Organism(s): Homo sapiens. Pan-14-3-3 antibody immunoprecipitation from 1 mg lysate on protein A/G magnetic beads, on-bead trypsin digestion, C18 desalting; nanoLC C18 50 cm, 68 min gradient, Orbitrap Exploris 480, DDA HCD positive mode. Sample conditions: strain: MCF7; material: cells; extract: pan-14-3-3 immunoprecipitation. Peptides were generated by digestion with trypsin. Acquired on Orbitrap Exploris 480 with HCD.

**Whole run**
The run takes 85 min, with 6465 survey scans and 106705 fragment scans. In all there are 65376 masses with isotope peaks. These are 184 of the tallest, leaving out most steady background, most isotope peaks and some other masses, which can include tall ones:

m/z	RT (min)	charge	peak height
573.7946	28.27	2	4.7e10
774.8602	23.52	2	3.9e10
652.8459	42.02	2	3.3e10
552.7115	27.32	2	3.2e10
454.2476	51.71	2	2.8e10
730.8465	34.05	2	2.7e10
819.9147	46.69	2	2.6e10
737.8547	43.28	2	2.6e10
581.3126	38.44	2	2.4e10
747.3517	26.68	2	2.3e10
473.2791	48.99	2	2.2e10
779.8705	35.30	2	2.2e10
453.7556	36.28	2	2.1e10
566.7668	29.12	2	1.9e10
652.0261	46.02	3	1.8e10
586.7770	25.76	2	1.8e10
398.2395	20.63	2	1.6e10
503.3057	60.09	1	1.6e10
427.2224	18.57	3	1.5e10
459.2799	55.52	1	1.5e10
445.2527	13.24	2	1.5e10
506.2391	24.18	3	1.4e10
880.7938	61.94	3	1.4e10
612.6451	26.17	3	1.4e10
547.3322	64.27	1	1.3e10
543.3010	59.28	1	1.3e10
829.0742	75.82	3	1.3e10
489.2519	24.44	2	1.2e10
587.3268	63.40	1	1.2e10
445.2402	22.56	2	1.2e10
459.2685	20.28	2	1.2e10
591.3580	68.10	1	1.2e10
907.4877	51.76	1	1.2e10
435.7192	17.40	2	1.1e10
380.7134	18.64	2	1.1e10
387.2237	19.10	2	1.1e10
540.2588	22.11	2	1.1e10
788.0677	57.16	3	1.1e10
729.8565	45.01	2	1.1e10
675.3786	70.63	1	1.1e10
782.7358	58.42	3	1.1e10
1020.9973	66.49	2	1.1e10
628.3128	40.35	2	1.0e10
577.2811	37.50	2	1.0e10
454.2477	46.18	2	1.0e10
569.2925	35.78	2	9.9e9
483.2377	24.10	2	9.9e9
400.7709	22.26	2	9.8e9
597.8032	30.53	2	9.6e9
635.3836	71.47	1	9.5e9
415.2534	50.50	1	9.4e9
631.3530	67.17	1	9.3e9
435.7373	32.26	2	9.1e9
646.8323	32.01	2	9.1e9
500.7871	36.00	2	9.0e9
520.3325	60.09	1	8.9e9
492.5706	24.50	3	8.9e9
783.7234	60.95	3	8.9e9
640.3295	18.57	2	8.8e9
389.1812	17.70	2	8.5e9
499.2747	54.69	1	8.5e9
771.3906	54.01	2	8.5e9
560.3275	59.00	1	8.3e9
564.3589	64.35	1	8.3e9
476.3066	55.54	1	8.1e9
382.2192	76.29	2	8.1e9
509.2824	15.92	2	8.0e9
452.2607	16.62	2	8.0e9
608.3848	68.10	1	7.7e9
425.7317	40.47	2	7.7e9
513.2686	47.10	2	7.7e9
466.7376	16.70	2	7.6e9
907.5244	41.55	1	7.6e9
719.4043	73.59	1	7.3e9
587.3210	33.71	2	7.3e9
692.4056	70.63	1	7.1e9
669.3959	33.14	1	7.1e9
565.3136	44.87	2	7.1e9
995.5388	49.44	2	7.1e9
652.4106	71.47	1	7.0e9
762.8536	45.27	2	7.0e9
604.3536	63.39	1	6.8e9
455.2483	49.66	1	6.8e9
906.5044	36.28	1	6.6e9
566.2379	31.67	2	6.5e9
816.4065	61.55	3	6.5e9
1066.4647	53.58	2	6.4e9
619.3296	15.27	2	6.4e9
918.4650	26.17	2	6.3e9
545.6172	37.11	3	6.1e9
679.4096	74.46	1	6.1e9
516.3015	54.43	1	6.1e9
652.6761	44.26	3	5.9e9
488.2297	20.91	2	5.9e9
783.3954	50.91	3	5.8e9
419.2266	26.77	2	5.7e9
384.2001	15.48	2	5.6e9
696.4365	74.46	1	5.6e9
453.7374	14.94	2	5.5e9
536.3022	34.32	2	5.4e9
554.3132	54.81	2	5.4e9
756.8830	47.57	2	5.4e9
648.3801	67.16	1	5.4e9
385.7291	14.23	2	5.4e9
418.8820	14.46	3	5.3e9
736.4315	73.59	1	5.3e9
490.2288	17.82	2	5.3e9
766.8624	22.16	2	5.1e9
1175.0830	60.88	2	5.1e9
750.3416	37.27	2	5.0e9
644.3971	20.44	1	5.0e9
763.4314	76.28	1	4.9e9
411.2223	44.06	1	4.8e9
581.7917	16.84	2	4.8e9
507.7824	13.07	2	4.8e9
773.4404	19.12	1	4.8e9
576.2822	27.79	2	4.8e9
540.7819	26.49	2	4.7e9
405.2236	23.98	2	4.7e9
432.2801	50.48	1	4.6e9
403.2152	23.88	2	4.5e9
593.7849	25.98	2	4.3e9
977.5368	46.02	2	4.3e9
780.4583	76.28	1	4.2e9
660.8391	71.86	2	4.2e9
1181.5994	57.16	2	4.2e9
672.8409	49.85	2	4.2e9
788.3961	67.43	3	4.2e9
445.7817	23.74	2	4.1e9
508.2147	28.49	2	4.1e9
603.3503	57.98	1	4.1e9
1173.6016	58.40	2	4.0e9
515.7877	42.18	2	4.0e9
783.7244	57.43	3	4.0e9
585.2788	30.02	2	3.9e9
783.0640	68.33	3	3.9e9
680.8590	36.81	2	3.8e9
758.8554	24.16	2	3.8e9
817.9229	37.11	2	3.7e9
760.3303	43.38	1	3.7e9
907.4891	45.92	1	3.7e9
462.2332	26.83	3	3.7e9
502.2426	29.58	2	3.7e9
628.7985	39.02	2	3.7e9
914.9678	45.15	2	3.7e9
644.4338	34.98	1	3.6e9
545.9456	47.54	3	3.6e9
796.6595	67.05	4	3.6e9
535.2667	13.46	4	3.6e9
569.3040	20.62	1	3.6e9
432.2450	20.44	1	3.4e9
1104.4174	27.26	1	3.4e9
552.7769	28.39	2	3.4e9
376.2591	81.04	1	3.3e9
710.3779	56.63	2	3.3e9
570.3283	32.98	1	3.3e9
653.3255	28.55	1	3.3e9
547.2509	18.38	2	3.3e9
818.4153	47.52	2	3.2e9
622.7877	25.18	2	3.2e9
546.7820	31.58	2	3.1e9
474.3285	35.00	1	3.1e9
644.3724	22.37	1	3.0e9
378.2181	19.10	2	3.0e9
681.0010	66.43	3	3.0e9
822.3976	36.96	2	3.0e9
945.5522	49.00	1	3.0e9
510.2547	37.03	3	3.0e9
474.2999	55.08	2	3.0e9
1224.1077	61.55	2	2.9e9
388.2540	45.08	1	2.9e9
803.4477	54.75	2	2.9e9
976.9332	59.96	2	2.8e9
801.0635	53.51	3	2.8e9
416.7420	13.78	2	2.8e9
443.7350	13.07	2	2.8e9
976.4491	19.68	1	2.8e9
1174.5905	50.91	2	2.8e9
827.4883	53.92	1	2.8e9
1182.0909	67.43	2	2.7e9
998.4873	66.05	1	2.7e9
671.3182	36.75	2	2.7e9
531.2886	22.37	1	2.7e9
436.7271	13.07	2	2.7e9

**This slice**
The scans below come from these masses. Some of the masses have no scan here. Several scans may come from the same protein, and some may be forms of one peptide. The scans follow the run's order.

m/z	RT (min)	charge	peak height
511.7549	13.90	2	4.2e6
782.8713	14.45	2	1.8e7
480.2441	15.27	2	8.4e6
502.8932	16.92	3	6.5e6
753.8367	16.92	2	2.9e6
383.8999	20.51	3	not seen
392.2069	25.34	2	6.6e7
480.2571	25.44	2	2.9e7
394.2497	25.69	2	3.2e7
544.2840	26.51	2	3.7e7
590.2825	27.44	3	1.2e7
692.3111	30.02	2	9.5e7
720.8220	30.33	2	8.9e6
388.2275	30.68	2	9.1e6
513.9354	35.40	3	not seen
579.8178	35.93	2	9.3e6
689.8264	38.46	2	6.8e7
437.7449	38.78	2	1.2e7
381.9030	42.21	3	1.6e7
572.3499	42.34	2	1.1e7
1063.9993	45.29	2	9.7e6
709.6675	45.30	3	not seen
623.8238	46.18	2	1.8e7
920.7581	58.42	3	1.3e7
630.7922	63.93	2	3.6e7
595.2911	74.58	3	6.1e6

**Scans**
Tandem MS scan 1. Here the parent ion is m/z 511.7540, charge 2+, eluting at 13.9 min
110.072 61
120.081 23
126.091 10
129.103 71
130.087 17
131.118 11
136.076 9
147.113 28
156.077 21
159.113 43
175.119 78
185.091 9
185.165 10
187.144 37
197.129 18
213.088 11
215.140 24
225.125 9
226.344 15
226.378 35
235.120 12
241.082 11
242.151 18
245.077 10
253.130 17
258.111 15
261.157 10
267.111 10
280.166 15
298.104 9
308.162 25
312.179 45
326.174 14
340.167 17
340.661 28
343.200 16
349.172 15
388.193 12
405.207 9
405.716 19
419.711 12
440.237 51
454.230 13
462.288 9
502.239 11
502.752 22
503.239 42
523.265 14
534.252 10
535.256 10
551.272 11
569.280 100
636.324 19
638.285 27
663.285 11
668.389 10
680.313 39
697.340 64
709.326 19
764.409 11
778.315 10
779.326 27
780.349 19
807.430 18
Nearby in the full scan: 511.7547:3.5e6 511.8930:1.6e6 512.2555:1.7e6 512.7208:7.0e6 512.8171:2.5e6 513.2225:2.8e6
Peptide: (pyro)-QTLQEQHR
Probability: 99%
Not ruled out: none found
Source protein: Pleckstrin homology domain-containing family A member 7 (PLEKHA7, Q6IQ23)
Peak labels: 175.119 [y1], 312.179 [y2], 440.237 [y3], 569.280 [y4], 697.340 [y5], 349.172 [y5²⁺], 405.716 [y6²⁺], 213.088 [b2], 326.174 [b3], 454.230 [b4], 551.272 [y4-H2O], 680.313 [y5-NH3], 340.167 [y5-H2O²⁺], 340.661 [y5-NH3²⁺], 308.162 [b3-H2O], 185.091 [a2], 502.752 [prec-H2O²⁺], 503.239 [prec-NH3²⁺], 187.144 [internal-TL-CO], 197.129 [internal-TL-H2O], 215.140 [internal-TL], 242.151 [internal-LQ], 258.111 [internal-QE], 343.200 [internal-TLQ], 110.072 [imm(H)]

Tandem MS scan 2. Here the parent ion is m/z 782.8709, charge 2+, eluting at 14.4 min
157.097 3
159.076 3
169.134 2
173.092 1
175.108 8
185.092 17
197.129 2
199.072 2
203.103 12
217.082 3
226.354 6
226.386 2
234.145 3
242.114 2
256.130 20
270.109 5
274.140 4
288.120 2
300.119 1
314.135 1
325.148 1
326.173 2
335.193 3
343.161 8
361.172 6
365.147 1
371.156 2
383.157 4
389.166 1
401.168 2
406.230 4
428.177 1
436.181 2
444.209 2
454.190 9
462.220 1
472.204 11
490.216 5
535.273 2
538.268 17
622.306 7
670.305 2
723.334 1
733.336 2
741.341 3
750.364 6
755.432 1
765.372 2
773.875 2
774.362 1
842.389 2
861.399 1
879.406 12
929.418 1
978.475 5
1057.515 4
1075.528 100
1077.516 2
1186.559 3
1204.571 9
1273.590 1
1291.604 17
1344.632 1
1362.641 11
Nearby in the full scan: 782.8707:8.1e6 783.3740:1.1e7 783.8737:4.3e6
Peptide: TTASEPVEQSEATSK
Probability: 99%
Not ruled out: none found
Source protein: Pre-mRNA-splicing regulator WTAP (WTAP, Q15007)
Peak labels: 234.145 [y2], 335.193 [y3], 406.230 [y4], 535.273 [y5], 622.306 [y6], 750.364 [y7], 879.406 [y8], 978.475 [y9], 1075.528 [y10], 538.268 [y10²⁺], 1204.571 [y11], 1291.604 [y12], 1362.641 [y13], 203.103 [b2], 274.140 [b3], 361.172 [b4], 490.216 [b5], 733.336 [y7-NH3], 861.399 [y8-H2O], 1057.515 [y10-H2O], 1186.559 [y11-H2O], 1273.590 [y12-H2O], 1344.632 [y13-H2O], 185.092 [b2-H2O], 256.130 [b3-H2O], 343.161 [b4-H2O], 472.204 [b5-H2O], 175.108 [a2], 462.220 [a5], 774.362 [prec-NH3²⁺], 159.076 [internal-AS], 169.134 [internal-PV-CO], 173.092 [internal-TA], 197.129 [internal-PV], 199.072 [internal-SE-H2O], 217.082 [internal-SE], 270.109 [internal-ASE-H2O], 288.120 [internal-ASE], 314.135 [internal-SEP], 326.173 [internal-EPV], 389.166 [internal-TASE], 444.209 [internal-VEQS], 670.305 [internal-PVEQSE]

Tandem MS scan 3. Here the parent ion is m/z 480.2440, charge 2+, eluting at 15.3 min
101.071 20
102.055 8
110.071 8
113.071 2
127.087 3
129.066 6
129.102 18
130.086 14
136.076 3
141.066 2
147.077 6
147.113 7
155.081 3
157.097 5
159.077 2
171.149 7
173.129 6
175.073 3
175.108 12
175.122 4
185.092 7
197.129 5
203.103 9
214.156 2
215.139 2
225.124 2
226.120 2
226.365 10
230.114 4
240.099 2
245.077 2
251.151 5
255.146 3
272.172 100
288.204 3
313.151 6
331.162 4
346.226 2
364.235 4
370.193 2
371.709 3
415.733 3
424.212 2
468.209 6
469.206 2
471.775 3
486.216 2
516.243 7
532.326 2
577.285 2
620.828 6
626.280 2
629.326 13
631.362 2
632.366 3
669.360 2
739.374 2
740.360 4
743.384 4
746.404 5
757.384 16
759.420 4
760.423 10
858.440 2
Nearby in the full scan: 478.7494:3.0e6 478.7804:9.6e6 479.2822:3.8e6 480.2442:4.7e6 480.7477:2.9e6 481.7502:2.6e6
Peptide: TTQIEDPR
Probability: 99%
Not ruled out: none found
Source protein: Protein KIBRA (WWC1, Q8IX03) (or a close relative)
Peak labels: 175.122 [y1], 272.172 [y2], 516.243 [y4], 629.326 [y5], 757.384 [y6], 858.440 [y7], 203.103 [b2], 331.162 [b3], 255.146 [y2-NH3], 739.374 [y6-H2O], 740.360 [y6-NH3], 370.193 [y6-H2O²⁺], 185.092 [b2-H2O], 313.151 [b3-H2O], 175.108 [a2], 230.114 [internal-TQ], 245.077 [internal-ED], 101.071 [imm(Q)], 102.055 [imm(E)]

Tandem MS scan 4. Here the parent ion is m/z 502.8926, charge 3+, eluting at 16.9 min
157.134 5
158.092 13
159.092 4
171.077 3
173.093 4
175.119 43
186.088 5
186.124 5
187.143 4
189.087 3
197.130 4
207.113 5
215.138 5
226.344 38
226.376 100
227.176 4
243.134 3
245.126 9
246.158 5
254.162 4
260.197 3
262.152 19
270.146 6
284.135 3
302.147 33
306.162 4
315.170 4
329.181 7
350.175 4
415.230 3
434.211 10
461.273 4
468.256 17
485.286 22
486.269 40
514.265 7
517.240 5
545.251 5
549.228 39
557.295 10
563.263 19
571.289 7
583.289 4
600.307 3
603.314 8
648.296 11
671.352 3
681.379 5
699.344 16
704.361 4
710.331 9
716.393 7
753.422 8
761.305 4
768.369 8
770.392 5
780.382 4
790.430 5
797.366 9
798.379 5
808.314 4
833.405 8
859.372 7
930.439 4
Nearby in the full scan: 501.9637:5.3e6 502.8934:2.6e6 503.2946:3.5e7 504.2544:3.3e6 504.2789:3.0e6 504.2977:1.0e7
Peptide: DRELGQC(cam)VN(deam)GDSR
Probability: 95%
Not ruled out: none found
Source protein: Pleckstrin homology domain-containing family A member 7 (PLEKHA7, Q6IQ23)
Peak labels: 175.119 [y1], 262.152 [y2], 549.228 [y5], 648.296 [y6], 514.265 [b4], 571.289 [b5], 699.344 [b6], 350.175 [b6²⁺], 859.372 [b7], 158.092 [y1-NH3], 245.126 [y2-NH3], 486.269 [a4], 671.352 [a6]

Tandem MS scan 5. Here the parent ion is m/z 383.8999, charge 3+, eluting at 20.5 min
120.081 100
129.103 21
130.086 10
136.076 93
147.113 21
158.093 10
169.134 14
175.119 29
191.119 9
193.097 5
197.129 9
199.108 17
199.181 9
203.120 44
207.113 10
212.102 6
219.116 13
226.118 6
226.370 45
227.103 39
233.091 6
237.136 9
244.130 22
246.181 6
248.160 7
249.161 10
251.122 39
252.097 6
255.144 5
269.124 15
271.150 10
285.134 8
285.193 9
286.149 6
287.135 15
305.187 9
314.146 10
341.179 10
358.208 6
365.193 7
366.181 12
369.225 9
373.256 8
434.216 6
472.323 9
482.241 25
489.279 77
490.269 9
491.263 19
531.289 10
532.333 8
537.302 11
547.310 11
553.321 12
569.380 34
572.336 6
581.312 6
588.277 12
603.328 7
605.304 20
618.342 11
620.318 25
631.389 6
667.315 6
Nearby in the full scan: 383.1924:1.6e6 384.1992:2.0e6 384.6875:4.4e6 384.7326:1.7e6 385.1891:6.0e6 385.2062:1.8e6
Peptide: RNPNVPVVVR
Probability: 90%
Not ruled out: none found
Source protein: Pleckstrin homology domain-containing family A member 7 (PLEKHA7, Q6IQ23)
Peak labels: 175.119 [y1], 373.256 [y3], 472.323 [y4], 569.380 [y5], 285.193 [y5²⁺], 271.150 [b2], 482.241 [b4], 581.312 [b5], 158.093 [y1-NH3], 553.321 [a5]

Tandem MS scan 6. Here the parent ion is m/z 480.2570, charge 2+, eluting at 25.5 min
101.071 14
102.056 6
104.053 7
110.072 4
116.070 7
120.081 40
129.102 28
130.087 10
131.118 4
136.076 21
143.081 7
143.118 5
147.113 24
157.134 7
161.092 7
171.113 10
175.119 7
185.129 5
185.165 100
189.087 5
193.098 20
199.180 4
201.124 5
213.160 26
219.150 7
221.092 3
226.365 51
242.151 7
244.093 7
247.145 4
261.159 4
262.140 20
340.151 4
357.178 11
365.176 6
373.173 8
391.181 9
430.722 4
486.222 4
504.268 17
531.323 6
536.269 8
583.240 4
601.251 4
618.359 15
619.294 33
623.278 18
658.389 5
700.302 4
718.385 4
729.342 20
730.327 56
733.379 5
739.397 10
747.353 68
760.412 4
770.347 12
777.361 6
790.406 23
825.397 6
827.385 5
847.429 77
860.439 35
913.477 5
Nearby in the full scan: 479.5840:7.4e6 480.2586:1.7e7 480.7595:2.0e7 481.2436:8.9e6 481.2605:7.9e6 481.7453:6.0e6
Peptide: VLQDLEDK
Probability: 99%
Not ruled out: none found
Source protein: Pleckstrin homology domain-containing family A member 7 (PLEKHA7, Q6IQ23)
Peak labels: 147.113 [y1], 262.140 [y2], 391.181 [y3], 504.268 [y4], 619.294 [y5], 747.353 [y6], 860.439 [y7], 430.722 [y7²⁺], 213.160 [b2], 129.102 [y1-H2O], 130.087 [y1-NH3], 373.173 [y3-H2O], 729.342 [y6-H2O], 730.327 [y6-NH3], 365.176 [y6-H2O²⁺], 185.165 [a2], 242.151 [internal-LQ], 244.093 [internal-QD], 357.178 [internal-LQD], 486.222 [internal-QDLE], 101.071 [imm(Q)], 102.056 [imm(E)]

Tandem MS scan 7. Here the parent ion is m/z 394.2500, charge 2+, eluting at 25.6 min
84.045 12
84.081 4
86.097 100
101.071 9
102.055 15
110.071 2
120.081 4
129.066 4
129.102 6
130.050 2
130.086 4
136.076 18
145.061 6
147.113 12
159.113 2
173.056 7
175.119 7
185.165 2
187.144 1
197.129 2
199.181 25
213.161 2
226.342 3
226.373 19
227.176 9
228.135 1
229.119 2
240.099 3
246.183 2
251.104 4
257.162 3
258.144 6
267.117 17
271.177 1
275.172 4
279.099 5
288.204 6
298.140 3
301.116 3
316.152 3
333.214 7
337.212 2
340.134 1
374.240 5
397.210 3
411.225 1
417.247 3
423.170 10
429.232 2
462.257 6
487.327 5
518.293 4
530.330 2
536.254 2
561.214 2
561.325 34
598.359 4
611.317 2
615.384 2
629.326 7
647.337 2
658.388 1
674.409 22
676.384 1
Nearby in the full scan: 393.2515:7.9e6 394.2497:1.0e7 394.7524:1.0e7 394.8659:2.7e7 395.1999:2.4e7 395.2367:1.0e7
Peptide: ILVESVK
Probability: 99%
Not ruled out: none found
Source protein: Pleckstrin homology domain-containing family A member 7 (PLEKHA7, Q6IQ23)
Peak labels: 147.113 [y1], 246.183 [y2], 333.214 [y3], 462.257 [y4], 561.325 [y5], 674.409 [y6], 227.176 [b2], 129.102 [y1-H2O], 130.086 [y1-NH3], 199.181 [a2], 185.165 [internal-LV-CO], 213.161 [internal-LV], 229.119 [internal-VE], 298.140 [internal-VES-H2O], 316.152 [internal-VES], 429.232 [internal-LVES], 84.045 [imm(E-H2O)], 84.081 [imm(K-NH3)], 86.097 [imm(L/I)], 102.055 [imm(E)]

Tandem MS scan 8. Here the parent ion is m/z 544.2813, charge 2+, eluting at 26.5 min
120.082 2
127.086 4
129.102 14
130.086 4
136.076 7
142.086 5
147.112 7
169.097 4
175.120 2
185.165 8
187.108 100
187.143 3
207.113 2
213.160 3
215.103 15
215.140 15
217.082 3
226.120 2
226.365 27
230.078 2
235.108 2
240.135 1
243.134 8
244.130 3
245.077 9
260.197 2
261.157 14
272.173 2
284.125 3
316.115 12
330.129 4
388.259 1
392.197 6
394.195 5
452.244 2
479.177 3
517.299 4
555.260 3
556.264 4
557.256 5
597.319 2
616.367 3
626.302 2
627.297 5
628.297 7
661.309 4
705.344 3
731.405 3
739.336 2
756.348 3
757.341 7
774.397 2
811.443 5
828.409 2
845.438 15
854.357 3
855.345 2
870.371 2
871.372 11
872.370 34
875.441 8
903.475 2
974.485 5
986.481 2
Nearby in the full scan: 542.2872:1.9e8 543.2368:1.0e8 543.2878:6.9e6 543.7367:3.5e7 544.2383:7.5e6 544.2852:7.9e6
Peptide: LENDVEQLK
Probability: 90%
Not ruled out: none found
Source protein: Pleckstrin homology domain-containing family A member 7 (PLEKHA7, Q6IQ23)
Peak labels: 147.112 [y1], 260.197 [y2], 388.259 [y3], 517.299 [y4], 616.367 [y5], 731.405 [y6], 845.438 [y7], 974.485 [y8], 243.134 [b2], 129.102 [y1-H2O], 130.086 [y1-NH3], 828.409 [y7-NH3], 215.140 [a2]
Probable co-eluting peptide: DVDEAYMNK (2+), giving 215.103 [b2], 261.157 [y2], 330.129 [b3], 392.197 [y3], 555.260 [y4], 626.302 [y5], 870.371 [y7]

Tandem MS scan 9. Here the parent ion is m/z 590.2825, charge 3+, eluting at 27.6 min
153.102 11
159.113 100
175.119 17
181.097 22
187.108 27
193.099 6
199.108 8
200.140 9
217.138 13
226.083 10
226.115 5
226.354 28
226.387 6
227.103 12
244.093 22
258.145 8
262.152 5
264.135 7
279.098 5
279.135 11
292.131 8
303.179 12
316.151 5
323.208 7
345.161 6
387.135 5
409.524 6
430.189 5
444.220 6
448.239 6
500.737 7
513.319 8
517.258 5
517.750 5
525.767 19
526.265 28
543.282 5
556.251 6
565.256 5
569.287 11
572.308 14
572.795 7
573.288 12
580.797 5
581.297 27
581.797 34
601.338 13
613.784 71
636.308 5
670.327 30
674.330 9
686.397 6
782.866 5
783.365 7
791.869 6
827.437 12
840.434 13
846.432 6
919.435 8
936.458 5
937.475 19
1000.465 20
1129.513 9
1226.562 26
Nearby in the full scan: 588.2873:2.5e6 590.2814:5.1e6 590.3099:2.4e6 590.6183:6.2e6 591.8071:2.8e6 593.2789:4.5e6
Peptide: SVENLPEC(cam)GITHEQR
Probability: 99%
Not ruled out: none found
Source protein: Phosphatidylinositol 4-kinase beta (PI4KB, Q9UBF8)
Peak labels: 175.119 [y1], 303.179 [y2], 670.327 [y5], 840.434 [y7], 1000.465 [y8], 500.737 [y8²⁺], 1129.513 [y9], 565.256 [y9²⁺], 1226.562 [y10], 613.784 [y10²⁺], 791.869 [y13²⁺], 187.108 [b2], 316.151 [b3], 543.282 [b5], 556.251 [y9-H2O²⁺], 782.866 [y13-H2O²⁺], 159.113 [a2], 199.108 [internal-PE-CO], 226.083 [internal-EN-H2O], 227.103 [internal-PE], 244.093 [internal-EN], 387.135 [internal-PEC(cam)], 783.365 [y13-H2O²⁺+i]

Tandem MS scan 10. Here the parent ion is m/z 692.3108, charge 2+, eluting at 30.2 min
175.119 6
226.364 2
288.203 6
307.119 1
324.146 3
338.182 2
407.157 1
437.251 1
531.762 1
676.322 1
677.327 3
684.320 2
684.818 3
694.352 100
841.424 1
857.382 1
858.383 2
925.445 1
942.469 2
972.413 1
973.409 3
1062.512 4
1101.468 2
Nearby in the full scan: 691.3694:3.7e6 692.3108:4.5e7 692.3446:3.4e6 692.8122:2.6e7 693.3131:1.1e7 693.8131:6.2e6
Peptide: GLNQDC(cam)C(cam)VVYR
Probability: 90%
Not ruled out: none found
Source protein: Serine/threonine-protein kinase A-Raf (ARAF, P10398)
Peak labels: 175.119 [y1], 338.182 [y2], 437.251 [y3]

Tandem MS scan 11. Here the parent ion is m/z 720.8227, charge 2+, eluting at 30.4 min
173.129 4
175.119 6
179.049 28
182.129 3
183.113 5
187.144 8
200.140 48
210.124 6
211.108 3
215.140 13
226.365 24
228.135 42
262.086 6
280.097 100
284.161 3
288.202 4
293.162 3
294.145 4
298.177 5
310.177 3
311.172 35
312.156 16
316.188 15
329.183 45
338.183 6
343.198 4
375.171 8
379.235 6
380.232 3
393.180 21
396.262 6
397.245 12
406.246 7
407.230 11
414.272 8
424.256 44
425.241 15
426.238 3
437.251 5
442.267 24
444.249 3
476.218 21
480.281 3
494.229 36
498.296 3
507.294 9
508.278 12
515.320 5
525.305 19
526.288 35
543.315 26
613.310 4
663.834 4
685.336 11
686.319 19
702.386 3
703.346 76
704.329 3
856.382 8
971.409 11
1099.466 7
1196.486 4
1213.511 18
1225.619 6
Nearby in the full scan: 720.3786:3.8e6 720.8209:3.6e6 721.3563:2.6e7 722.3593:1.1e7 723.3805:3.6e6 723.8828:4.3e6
Compared with scan 10, this peptide measures about 57.02 Da heavier. Shared peaks include that scan's y1, y2 and y3.
Peptide: (cam)-GLNQDC(cam)C(cam)VVYR
Probability: 55%
Not ruled out: none found
Source protein: Serine/threonine-protein kinase A-Raf (ARAF, P10398), if the peptide is right
Peak labels: 175.119 [y1], 338.183 [y2], 437.251 [y3], 856.382 [y6], 971.409 [y7], 1099.466 [y8], 1213.511 [y9], 228.135 [b2], 1196.486 [y9-NH3], 210.124 [b2-H2O], 200.140 [a2]

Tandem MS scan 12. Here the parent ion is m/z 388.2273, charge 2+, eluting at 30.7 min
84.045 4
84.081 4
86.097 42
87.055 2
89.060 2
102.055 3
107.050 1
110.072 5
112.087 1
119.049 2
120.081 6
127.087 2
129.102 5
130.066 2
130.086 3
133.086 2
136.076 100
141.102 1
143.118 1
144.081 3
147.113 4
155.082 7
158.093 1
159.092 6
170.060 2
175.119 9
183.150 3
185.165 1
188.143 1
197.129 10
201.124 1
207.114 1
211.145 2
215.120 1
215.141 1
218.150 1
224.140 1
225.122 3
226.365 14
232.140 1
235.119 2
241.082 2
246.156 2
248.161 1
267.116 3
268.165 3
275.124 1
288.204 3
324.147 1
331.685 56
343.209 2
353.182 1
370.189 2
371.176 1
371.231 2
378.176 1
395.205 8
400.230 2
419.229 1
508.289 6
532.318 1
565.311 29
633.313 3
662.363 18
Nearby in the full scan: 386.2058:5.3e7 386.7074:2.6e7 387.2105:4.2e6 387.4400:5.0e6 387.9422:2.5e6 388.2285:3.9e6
Peptide: IPGIYGR
Probability: 99%
Not ruled out: none found
Source protein: Structural maintenance of chromosomes protein 4 (SMC4, Q9NTJ3)
Peak labels: 175.119 [y1], 232.140 [y2], 395.205 [y3], 508.289 [y4], 565.311 [y5], 662.363 [y6], 331.685 [y6²⁺], 211.145 [b2], 268.165 [b3], 158.093 [y1-NH3], 378.176 [y3-NH3], 183.150 [a2], 127.087 [internal-PG-CO], 155.082 [internal-PG], 86.097 [imm(L/I)], 112.087 [imm(R-NH3)], 136.076 [imm(Y)]

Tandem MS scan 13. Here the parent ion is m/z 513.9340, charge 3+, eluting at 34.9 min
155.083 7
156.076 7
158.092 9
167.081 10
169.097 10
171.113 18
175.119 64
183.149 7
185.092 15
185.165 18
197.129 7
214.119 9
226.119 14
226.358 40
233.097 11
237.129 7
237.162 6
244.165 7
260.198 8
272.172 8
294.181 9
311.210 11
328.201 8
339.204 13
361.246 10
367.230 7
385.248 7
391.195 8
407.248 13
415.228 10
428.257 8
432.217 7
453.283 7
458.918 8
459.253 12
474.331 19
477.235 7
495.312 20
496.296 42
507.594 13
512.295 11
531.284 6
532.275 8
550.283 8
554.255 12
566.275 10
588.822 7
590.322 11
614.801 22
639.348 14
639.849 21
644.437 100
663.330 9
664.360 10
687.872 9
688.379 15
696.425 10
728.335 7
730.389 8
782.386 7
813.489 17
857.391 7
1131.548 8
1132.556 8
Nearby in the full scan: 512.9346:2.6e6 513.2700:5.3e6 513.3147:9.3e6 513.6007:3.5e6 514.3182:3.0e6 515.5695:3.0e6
Peptide: EMVHLQHELQFK at M+1
Probability: 40%
Not ruled out: none found
Source protein: Protein KIBRA (WWC1, Q8IX03), if the peptide is right
Peak labels: 294.181 [y2], 664.360 [y5], 590.322 [y9²⁺], 639.849 [y10²⁺], 614.801 [b10-NH3²⁺], 233.097 [a2], 507.594 [prec-H2O³⁺]

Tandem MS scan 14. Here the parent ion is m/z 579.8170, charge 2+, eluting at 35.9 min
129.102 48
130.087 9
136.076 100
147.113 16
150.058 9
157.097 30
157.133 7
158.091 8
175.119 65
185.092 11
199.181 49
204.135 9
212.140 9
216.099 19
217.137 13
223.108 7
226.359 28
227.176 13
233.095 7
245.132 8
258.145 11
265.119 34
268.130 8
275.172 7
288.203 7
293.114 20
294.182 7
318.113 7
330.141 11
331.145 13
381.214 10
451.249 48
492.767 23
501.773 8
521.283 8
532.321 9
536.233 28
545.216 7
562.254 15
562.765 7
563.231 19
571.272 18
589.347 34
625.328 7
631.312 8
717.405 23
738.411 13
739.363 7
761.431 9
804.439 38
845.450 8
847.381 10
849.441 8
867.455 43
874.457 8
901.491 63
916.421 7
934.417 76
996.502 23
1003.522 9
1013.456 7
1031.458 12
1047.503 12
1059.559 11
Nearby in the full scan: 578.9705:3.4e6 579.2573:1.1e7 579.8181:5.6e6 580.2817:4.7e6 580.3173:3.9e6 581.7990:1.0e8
Peptide: VGTPSQGPFLR
Probability: 99%
Not ruled out: none found
Source protein: Protein KIBRA (WWC1, Q8IX03)
Peak labels: 175.119 [y1], 288.203 [y2], 532.321 [y4], 589.347 [y5], 717.405 [y6], 804.439 [y7], 901.491 [y8], 451.249 [y8²⁺], 501.773 [y9²⁺], 1059.559 [y10], 157.097 [b2], 258.145 [b3], 158.091 [y1-NH3], 492.767 [y9-H2O²⁺], 521.283 [y10-H2O²⁺], 129.102 [a2]

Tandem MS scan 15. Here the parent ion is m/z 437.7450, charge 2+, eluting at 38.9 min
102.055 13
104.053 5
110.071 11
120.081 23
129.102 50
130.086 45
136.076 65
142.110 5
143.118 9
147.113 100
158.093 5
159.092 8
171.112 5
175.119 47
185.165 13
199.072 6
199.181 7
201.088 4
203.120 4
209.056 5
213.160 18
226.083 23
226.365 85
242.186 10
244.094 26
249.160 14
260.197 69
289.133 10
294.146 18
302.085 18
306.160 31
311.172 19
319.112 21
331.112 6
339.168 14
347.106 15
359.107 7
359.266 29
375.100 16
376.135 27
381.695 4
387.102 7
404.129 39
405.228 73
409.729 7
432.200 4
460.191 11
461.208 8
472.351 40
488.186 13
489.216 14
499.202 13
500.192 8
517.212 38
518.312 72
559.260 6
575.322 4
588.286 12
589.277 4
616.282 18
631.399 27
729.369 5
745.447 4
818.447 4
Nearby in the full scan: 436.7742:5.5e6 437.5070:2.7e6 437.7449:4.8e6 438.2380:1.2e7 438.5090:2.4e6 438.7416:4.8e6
Peptide: ENILVMR
Probability: 99%
Not ruled out: none found
Source protein: Pre-mRNA-splicing regulator WTAP (WTAP, Q15007)
Peak labels: 175.119 [y1], 306.160 [y2], 405.228 [y3], 518.312 [y4], 631.399 [y5], 745.447 [y6], 244.094 [b2], 158.093 [y1-NH3], 289.133 [y2-NH3], 226.083 [b2-H2O], 339.168 [b3-H2O], 102.055 [a1], 104.053 [imm(M)]

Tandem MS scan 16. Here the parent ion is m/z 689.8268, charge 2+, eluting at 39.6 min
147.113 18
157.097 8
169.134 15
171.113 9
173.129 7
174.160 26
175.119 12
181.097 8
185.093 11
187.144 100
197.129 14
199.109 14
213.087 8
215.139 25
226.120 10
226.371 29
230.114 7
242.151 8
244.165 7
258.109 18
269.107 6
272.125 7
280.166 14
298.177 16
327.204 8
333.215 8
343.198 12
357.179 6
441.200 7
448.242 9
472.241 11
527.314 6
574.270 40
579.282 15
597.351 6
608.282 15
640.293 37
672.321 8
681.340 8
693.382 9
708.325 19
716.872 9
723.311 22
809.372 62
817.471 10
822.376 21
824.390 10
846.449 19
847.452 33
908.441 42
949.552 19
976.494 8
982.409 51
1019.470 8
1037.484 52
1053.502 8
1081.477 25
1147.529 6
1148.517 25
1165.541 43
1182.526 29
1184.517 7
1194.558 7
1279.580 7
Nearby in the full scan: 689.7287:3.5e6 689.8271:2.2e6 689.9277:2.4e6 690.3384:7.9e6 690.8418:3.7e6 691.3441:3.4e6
Peptide: VPTVC(cam)VDMSTNR
Probability: 99%
Not ruled out: none found
Source protein: Serine/threonine-protein kinase A-Raf (ARAF, P10398)
Peak labels: 175.119 [y1], 608.282 [y5], 723.311 [y6], 822.376 [y7], 982.409 [y8], 1081.477 [y9], 1182.526 [y10], 1279.580 [y11], 640.293 [y11²⁺], 197.129 [b2], 298.177 [b3], 280.166 [b3-H2O], 169.134 [a2]
Probable co-eluting peptide: TLQEVTEMDSVK (2+), giving 147.113 [y1], 215.139 [b2], 333.215 [y3], 343.198 [b3], 448.242 [y4], 472.241 [b4], 579.282 [y5], 708.325 [y6], 809.372 [y7], 908.441 [y8], 1037.484 [y9], 1165.541 [y10]

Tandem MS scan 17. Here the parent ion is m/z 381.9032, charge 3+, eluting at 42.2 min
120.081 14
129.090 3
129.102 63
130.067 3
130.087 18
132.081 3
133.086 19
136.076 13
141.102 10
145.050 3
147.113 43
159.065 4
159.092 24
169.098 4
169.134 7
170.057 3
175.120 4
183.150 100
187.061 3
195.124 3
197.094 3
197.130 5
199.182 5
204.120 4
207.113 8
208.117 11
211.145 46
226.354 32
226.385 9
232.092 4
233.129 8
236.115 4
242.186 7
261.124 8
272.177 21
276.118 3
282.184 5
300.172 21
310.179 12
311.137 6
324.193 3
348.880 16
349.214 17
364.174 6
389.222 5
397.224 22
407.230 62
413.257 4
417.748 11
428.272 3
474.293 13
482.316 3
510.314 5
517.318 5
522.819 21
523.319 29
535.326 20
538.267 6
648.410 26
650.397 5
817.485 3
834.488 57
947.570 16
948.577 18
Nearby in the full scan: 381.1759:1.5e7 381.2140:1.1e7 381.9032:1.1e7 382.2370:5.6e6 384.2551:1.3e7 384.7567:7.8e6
Peptide: VPLWIKPYK
Probability: 99%
Not ruled out: none found
Source protein: Phosphatidylinositol 4-kinase beta (PI4KB, Q9UBF8)
Peak labels: 147.113 [y1], 310.179 [y2], 407.230 [y3], 204.120 [y3²⁺], 535.326 [y4], 648.410 [y5], 834.488 [y6], 417.748 [y6²⁺], 947.570 [y7], 474.293 [y7²⁺], 522.819 [y8²⁺], 348.880 [y8³⁺], 197.130 [b2], 129.102 [y1-H2O], 130.087 [y1-NH3], 389.222 [y3-H2O], 517.318 [y4-H2O], 169.134 [a2], 397.224 [internal-PLW], 413.257 [internal-LWI], 136.076 [imm(Y)], 159.092 [imm(W)], 349.214 [y8³⁺+i], 948.577 [y7+i]

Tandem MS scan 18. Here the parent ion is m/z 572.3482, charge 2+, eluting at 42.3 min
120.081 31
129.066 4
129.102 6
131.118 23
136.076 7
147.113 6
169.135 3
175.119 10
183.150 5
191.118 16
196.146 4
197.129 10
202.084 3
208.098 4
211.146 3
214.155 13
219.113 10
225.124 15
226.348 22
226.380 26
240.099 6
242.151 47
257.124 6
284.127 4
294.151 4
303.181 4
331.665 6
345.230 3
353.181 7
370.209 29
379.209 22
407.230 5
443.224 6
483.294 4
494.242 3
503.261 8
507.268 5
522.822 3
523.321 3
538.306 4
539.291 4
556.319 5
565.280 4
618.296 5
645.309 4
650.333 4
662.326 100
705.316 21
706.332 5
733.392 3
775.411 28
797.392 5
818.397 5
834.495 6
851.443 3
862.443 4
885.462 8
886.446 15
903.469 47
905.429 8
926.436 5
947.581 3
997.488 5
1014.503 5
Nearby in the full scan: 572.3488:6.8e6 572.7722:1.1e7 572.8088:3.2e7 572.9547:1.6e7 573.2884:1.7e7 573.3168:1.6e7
The same neutral mass as scan 17, in a different charge state and at about the same time. Recurring here: that scan's b2, y1, y3, y6, y7 and y8²⁺.
Peptide: VPLWIKPYK
Probability: 90%
Not ruled out: none found
Source protein: Phosphatidylinositol 4-kinase beta (PI4KB, Q9UBF8)
Peak labels: 147.113 [y1], 407.230 [y3], 834.495 [y6], 947.581 [y7], 522.822 [y8²⁺], 197.129 [b2], 129.102 [y1-H2O], 169.135 [a2], 136.076 [imm(Y)], 523.321 [y8²⁺+i]
Probable co-eluting peptide: LQQLPADFGR (2+), giving 175.119 [y1], 242.151 [b2], 370.209 [b3], 379.209 [y3], 483.294 [b4], 494.242 [y4], 565.280 [y5], 662.326 [y6], 775.411 [y7], 903.469 [y8]

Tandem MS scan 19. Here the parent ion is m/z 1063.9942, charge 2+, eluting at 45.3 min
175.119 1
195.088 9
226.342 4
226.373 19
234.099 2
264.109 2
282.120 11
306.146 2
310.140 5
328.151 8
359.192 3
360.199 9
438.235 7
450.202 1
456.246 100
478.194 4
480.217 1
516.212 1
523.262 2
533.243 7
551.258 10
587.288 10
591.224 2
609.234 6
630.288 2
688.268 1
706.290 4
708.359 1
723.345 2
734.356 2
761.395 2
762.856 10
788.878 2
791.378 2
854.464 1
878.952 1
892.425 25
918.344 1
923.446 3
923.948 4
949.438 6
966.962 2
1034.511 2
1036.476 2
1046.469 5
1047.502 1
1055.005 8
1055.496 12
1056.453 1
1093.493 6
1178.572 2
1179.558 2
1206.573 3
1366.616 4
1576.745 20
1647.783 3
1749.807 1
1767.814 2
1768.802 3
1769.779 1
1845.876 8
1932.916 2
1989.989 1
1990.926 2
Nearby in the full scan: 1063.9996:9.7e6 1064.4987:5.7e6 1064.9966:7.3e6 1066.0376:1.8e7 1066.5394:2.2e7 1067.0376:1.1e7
Peptide: HGSPTAPIC(cam)LGSPEFTDQGR
Probability: 90%
Not ruled out: none found
Source protein: Pleckstrin homology domain-containing family A member 7 (PLEKHA7, Q6IQ23)
Peak labels: 175.119 [y1], 360.199 [y3], 723.345 [y6], 949.438 [y8], 1036.476 [y9], 1093.493 [y10], 1206.573 [y11], 1366.616 [y12], 1576.745 [y14], 788.878 [y14²⁺], 1647.783 [y15], 1845.876 [y17], 923.446 [y17²⁺], 1932.916 [y18], 966.962 [y18²⁺], 195.088 [b2], 282.120 [b3], 480.217 [b5], 551.258 [b6], 761.395 [b8], 1034.511 [b10], 1178.572 [b12], 1767.814 [b17], 264.109 [b3-H2O], 533.243 [b6-H2O], 1749.807 [b17-H2O], 523.262 [a6], 1055.005 [prec-H2O²⁺], 1055.496 [prec-NH3²⁺], 923.948 [y17²⁺+i]

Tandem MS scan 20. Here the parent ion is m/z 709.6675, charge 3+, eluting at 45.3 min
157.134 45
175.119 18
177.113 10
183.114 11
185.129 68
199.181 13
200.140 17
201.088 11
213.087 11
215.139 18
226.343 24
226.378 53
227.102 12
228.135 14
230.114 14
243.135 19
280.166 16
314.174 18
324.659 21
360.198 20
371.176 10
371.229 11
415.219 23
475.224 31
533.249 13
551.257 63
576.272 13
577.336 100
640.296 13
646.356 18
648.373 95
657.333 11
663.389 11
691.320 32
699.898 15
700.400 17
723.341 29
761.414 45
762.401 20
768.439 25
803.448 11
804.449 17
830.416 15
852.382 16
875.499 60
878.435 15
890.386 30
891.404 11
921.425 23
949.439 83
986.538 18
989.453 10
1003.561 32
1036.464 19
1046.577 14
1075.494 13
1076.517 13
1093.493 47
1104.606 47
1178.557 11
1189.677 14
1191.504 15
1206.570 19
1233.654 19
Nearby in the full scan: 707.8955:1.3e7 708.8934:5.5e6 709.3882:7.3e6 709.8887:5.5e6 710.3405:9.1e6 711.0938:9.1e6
The same neutral mass as scan 19, in a different charge state and at about the same time. Shared peaks include scan 19's b12, y1, y3, y6, y8, y9, y10 and y11.
Peptide: HGSPTAPIC(cam)LGSPEFTDQGR
Probability: 99%
Not ruled out: none found
Source protein: Pleckstrin homology domain-containing family A member 7 (PLEKHA7, Q6IQ23)
Peak labels: 175.119 [y1], 360.198 [y3], 475.224 [y4], 576.272 [y5], 723.341 [y6], 852.382 [y7], 949.439 [y8], 1036.464 [y9], 1093.493 [y10], 1206.570 [y11], 551.257 [b6], 324.659 [b7²⁺], 921.425 [b9], 1178.557 [b12], 1075.494 [y10-H2O], 533.249 [b6-H2O], 371.176 [internal-PIC(cam)]

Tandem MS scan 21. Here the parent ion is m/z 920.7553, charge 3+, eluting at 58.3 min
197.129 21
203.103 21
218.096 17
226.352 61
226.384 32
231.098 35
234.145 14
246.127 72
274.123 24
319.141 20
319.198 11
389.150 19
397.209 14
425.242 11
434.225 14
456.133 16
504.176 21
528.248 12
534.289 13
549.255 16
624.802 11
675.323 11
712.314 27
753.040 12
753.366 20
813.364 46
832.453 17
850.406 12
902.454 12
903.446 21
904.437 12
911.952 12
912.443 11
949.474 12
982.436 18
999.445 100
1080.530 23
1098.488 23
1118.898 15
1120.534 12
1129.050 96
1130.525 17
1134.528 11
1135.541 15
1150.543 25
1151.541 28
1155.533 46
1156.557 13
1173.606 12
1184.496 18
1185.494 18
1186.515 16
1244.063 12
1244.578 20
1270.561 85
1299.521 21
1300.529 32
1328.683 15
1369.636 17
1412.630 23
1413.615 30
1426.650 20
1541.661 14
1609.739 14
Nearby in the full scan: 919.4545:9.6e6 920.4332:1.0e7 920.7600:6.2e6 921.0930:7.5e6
Peptide: C(cam)LDDPPAQIREEEDEMGAAVASGTAK
Probability: 90%
Not ruled out: none found
Source protein: Phosphatidylinositol 4-kinase beta (PI4KB, Q9UBF8)
Peak labels: 319.198 [y3], 534.289 [y6], 832.453 [y10], 1129.050 [y22²⁺], 1244.063 [y24²⁺], 274.123 [b2], 389.150 [b3], 504.176 [b4], 1120.534 [y22-NH3²⁺], 246.127 [a2]

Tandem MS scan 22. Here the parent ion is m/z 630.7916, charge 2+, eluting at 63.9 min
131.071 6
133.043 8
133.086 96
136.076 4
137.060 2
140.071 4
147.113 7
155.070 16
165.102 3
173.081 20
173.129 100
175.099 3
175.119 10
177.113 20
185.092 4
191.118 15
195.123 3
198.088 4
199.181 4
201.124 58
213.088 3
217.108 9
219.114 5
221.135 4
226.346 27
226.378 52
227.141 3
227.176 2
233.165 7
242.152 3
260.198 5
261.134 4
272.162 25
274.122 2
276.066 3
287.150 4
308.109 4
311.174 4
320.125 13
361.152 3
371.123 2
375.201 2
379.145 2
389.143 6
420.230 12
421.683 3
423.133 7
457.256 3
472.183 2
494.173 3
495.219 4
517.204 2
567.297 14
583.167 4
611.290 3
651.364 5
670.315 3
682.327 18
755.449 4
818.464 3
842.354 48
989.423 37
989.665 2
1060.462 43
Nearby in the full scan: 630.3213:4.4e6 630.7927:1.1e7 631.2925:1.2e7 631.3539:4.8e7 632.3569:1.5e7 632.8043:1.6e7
Peptide: SLAFC(cam)DFC(cam)LK
Probability: 99%
Not ruled out: none found
Source protein: Serine/threonine-protein kinase A-Raf (ARAF, P10398)
Peak labels: 147.113 [y1], 260.198 [y2], 420.230 [y3], 567.297 [y4], 682.327 [y5], 842.354 [y6], 421.683 [y6²⁺], 989.423 [y7], 495.219 [y7²⁺], 1060.462 [y8], 201.124 [b2], 272.162 [b3], 173.129 [a2], 191.118 [internal-AF-CO], 219.114 [internal-AF], 274.122 [internal-C(cam)L], 276.066 [internal-C(cam)D], 308.109 [internal-FC(cam)], 379.145 [internal-AFC(cam)], 423.133 [internal-FC(cam)D], 494.173 [internal-AFC(cam)D], 583.167 [internal-C(cam)DFC(cam)], 133.043 [imm(C(cam))]

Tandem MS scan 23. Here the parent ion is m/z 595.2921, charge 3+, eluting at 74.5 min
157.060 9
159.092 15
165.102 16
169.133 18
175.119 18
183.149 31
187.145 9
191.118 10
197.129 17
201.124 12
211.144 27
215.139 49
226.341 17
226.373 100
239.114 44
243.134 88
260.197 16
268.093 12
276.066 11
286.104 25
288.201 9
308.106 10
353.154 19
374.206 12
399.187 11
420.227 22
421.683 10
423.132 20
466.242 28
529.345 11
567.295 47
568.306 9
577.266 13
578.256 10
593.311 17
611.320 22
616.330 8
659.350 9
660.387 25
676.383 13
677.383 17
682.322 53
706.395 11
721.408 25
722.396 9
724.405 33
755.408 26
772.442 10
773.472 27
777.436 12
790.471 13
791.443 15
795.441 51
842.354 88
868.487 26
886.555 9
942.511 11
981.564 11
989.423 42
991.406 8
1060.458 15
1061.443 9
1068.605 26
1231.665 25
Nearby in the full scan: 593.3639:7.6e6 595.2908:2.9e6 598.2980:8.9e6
Relative to scan 22, the neutral mass is about 523.29 Da heavier. Shared peaks include that scan's y2, y3, y4, y5, y6, y6²⁺, y7 and y8. Moved by the same mass: that scan's b2 to 724.405 (b6 here), b3 to 795.441 (b7 here).
Peptide: KTFFSLAFC(cam)DFC(cam)LK
Probability: 99%
Not ruled out: none found
Source protein: Serine/threonine-protein kinase A-Raf (ARAF, P10398)
Peak labels: 260.197 [y2], 420.227 [y3], 567.295 [y4], 682.322 [y5], 842.354 [y6], 421.683 [y6²⁺], 989.423 [y7], 1060.458 [y8], 611.320 [b5], 724.405 [b6], 795.441 [b7], 942.511 [b8], 593.311 [b5-H2O], 706.395 [b6-H2O], 777.436 [b7-H2O], 423.132 [internal-FC(cam)D]
Probable co-eluting peptide: IEVPLYSLLEQTHLK (3+), giving 243.134 [b2], 755.408 [y6], 868.487 [y7], 1068.605 [y9], 1231.665 [y10]

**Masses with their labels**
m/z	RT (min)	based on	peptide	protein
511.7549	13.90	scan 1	(pyro)-QTLQEQHR	PLEKHA7
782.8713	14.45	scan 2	TTASEPVEQSEATSK	WTAP
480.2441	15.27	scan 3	TTQIEDPR	WWC1 (or a close relative)
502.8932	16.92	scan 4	DRELGQC(cam)VN(deam)GDSR	PLEKHA7
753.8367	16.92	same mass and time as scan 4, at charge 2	DRELGQC(cam)VN(deam)GDSR	PLEKHA7
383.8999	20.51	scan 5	RNPNVPVVVR	PLEKHA7
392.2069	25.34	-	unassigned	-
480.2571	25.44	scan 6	VLQDLEDK	PLEKHA7
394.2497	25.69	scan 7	ILVESVK	PLEKHA7
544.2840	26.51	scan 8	LENDVEQLK	PLEKHA7
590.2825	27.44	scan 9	SVENLPEC(cam)GITHEQR	PI4KB
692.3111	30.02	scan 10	GLNQDC(cam)C(cam)VVYR	ARAF
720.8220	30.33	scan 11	(cam)-GLNQDC(cam)C(cam)VVYR (uncertain)	ARAF, if the peptide is right
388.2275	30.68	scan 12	IPGIYGR	SMC4
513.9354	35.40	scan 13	EMVHLQHELQFK at M+1 (only a guess)	WWC1, if the peptide is right
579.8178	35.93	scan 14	VGTPSQGPFLR	WWC1
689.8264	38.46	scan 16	VPTVC(cam)VDMSTNR	ARAF
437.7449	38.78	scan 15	ENILVMR	WTAP
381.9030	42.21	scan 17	VPLWIKPYK	PI4KB
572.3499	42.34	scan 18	VPLWIKPYK	PI4KB
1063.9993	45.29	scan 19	HGSPTAPIC(cam)LGSPEFTDQGR	PLEKHA7
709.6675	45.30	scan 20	HGSPTAPIC(cam)LGSPEFTDQGR	PLEKHA7
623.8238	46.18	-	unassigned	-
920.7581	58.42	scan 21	C(cam)LDDPPAQIREEEDEMGAAVASGTAK	PI4KB
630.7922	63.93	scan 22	SLAFC(cam)DFC(cam)LK	ARAF
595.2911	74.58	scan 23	KTFFSLAFC(cam)DFC(cam)LK	ARAF

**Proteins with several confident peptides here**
- Scans 1, 4, 5, 6, 7, 8, 19 and 20: 7 peptides of Pleckstrin homology domain-containing family A member 7 (PLEKHA7, Q6IQ23). These scans cover residues 159-168, 534-553, 704-711, 781-797, 831-837 and 966-978 of its 1121 residues.
- Scans 2 and 15: 2 peptides of Pre-mRNA-splicing regulator WTAP (WTAP, Q15007). These scans cover residues 73-79 and 254-268 of its 396 residues.
- Scans 3 and 14: 2 peptides of Protein KIBRA (WWC1, Q8IX03). These scans cover residues 78-85 and 910-920 of its 1113 residues. 1 of the peptides could also come from a close relative. Scan 13 may belong here too.
- Scans 9, 17, 18 and 21: 3 peptides of Phosphatidylinositol 4-kinase beta (PI4KB, Q9UBF8). These scans cover residues 89-114, 428-442 and 591-599 of its 816 residues.
- Scans 10, 16, 22 and 23: 4 peptides of Serine/threonine-protein kinase A-Raf (ARAF, P10398). These scans cover residues 53-63, 104-117 and 140-151 of its 606 residues. Scan 11 may belong here too.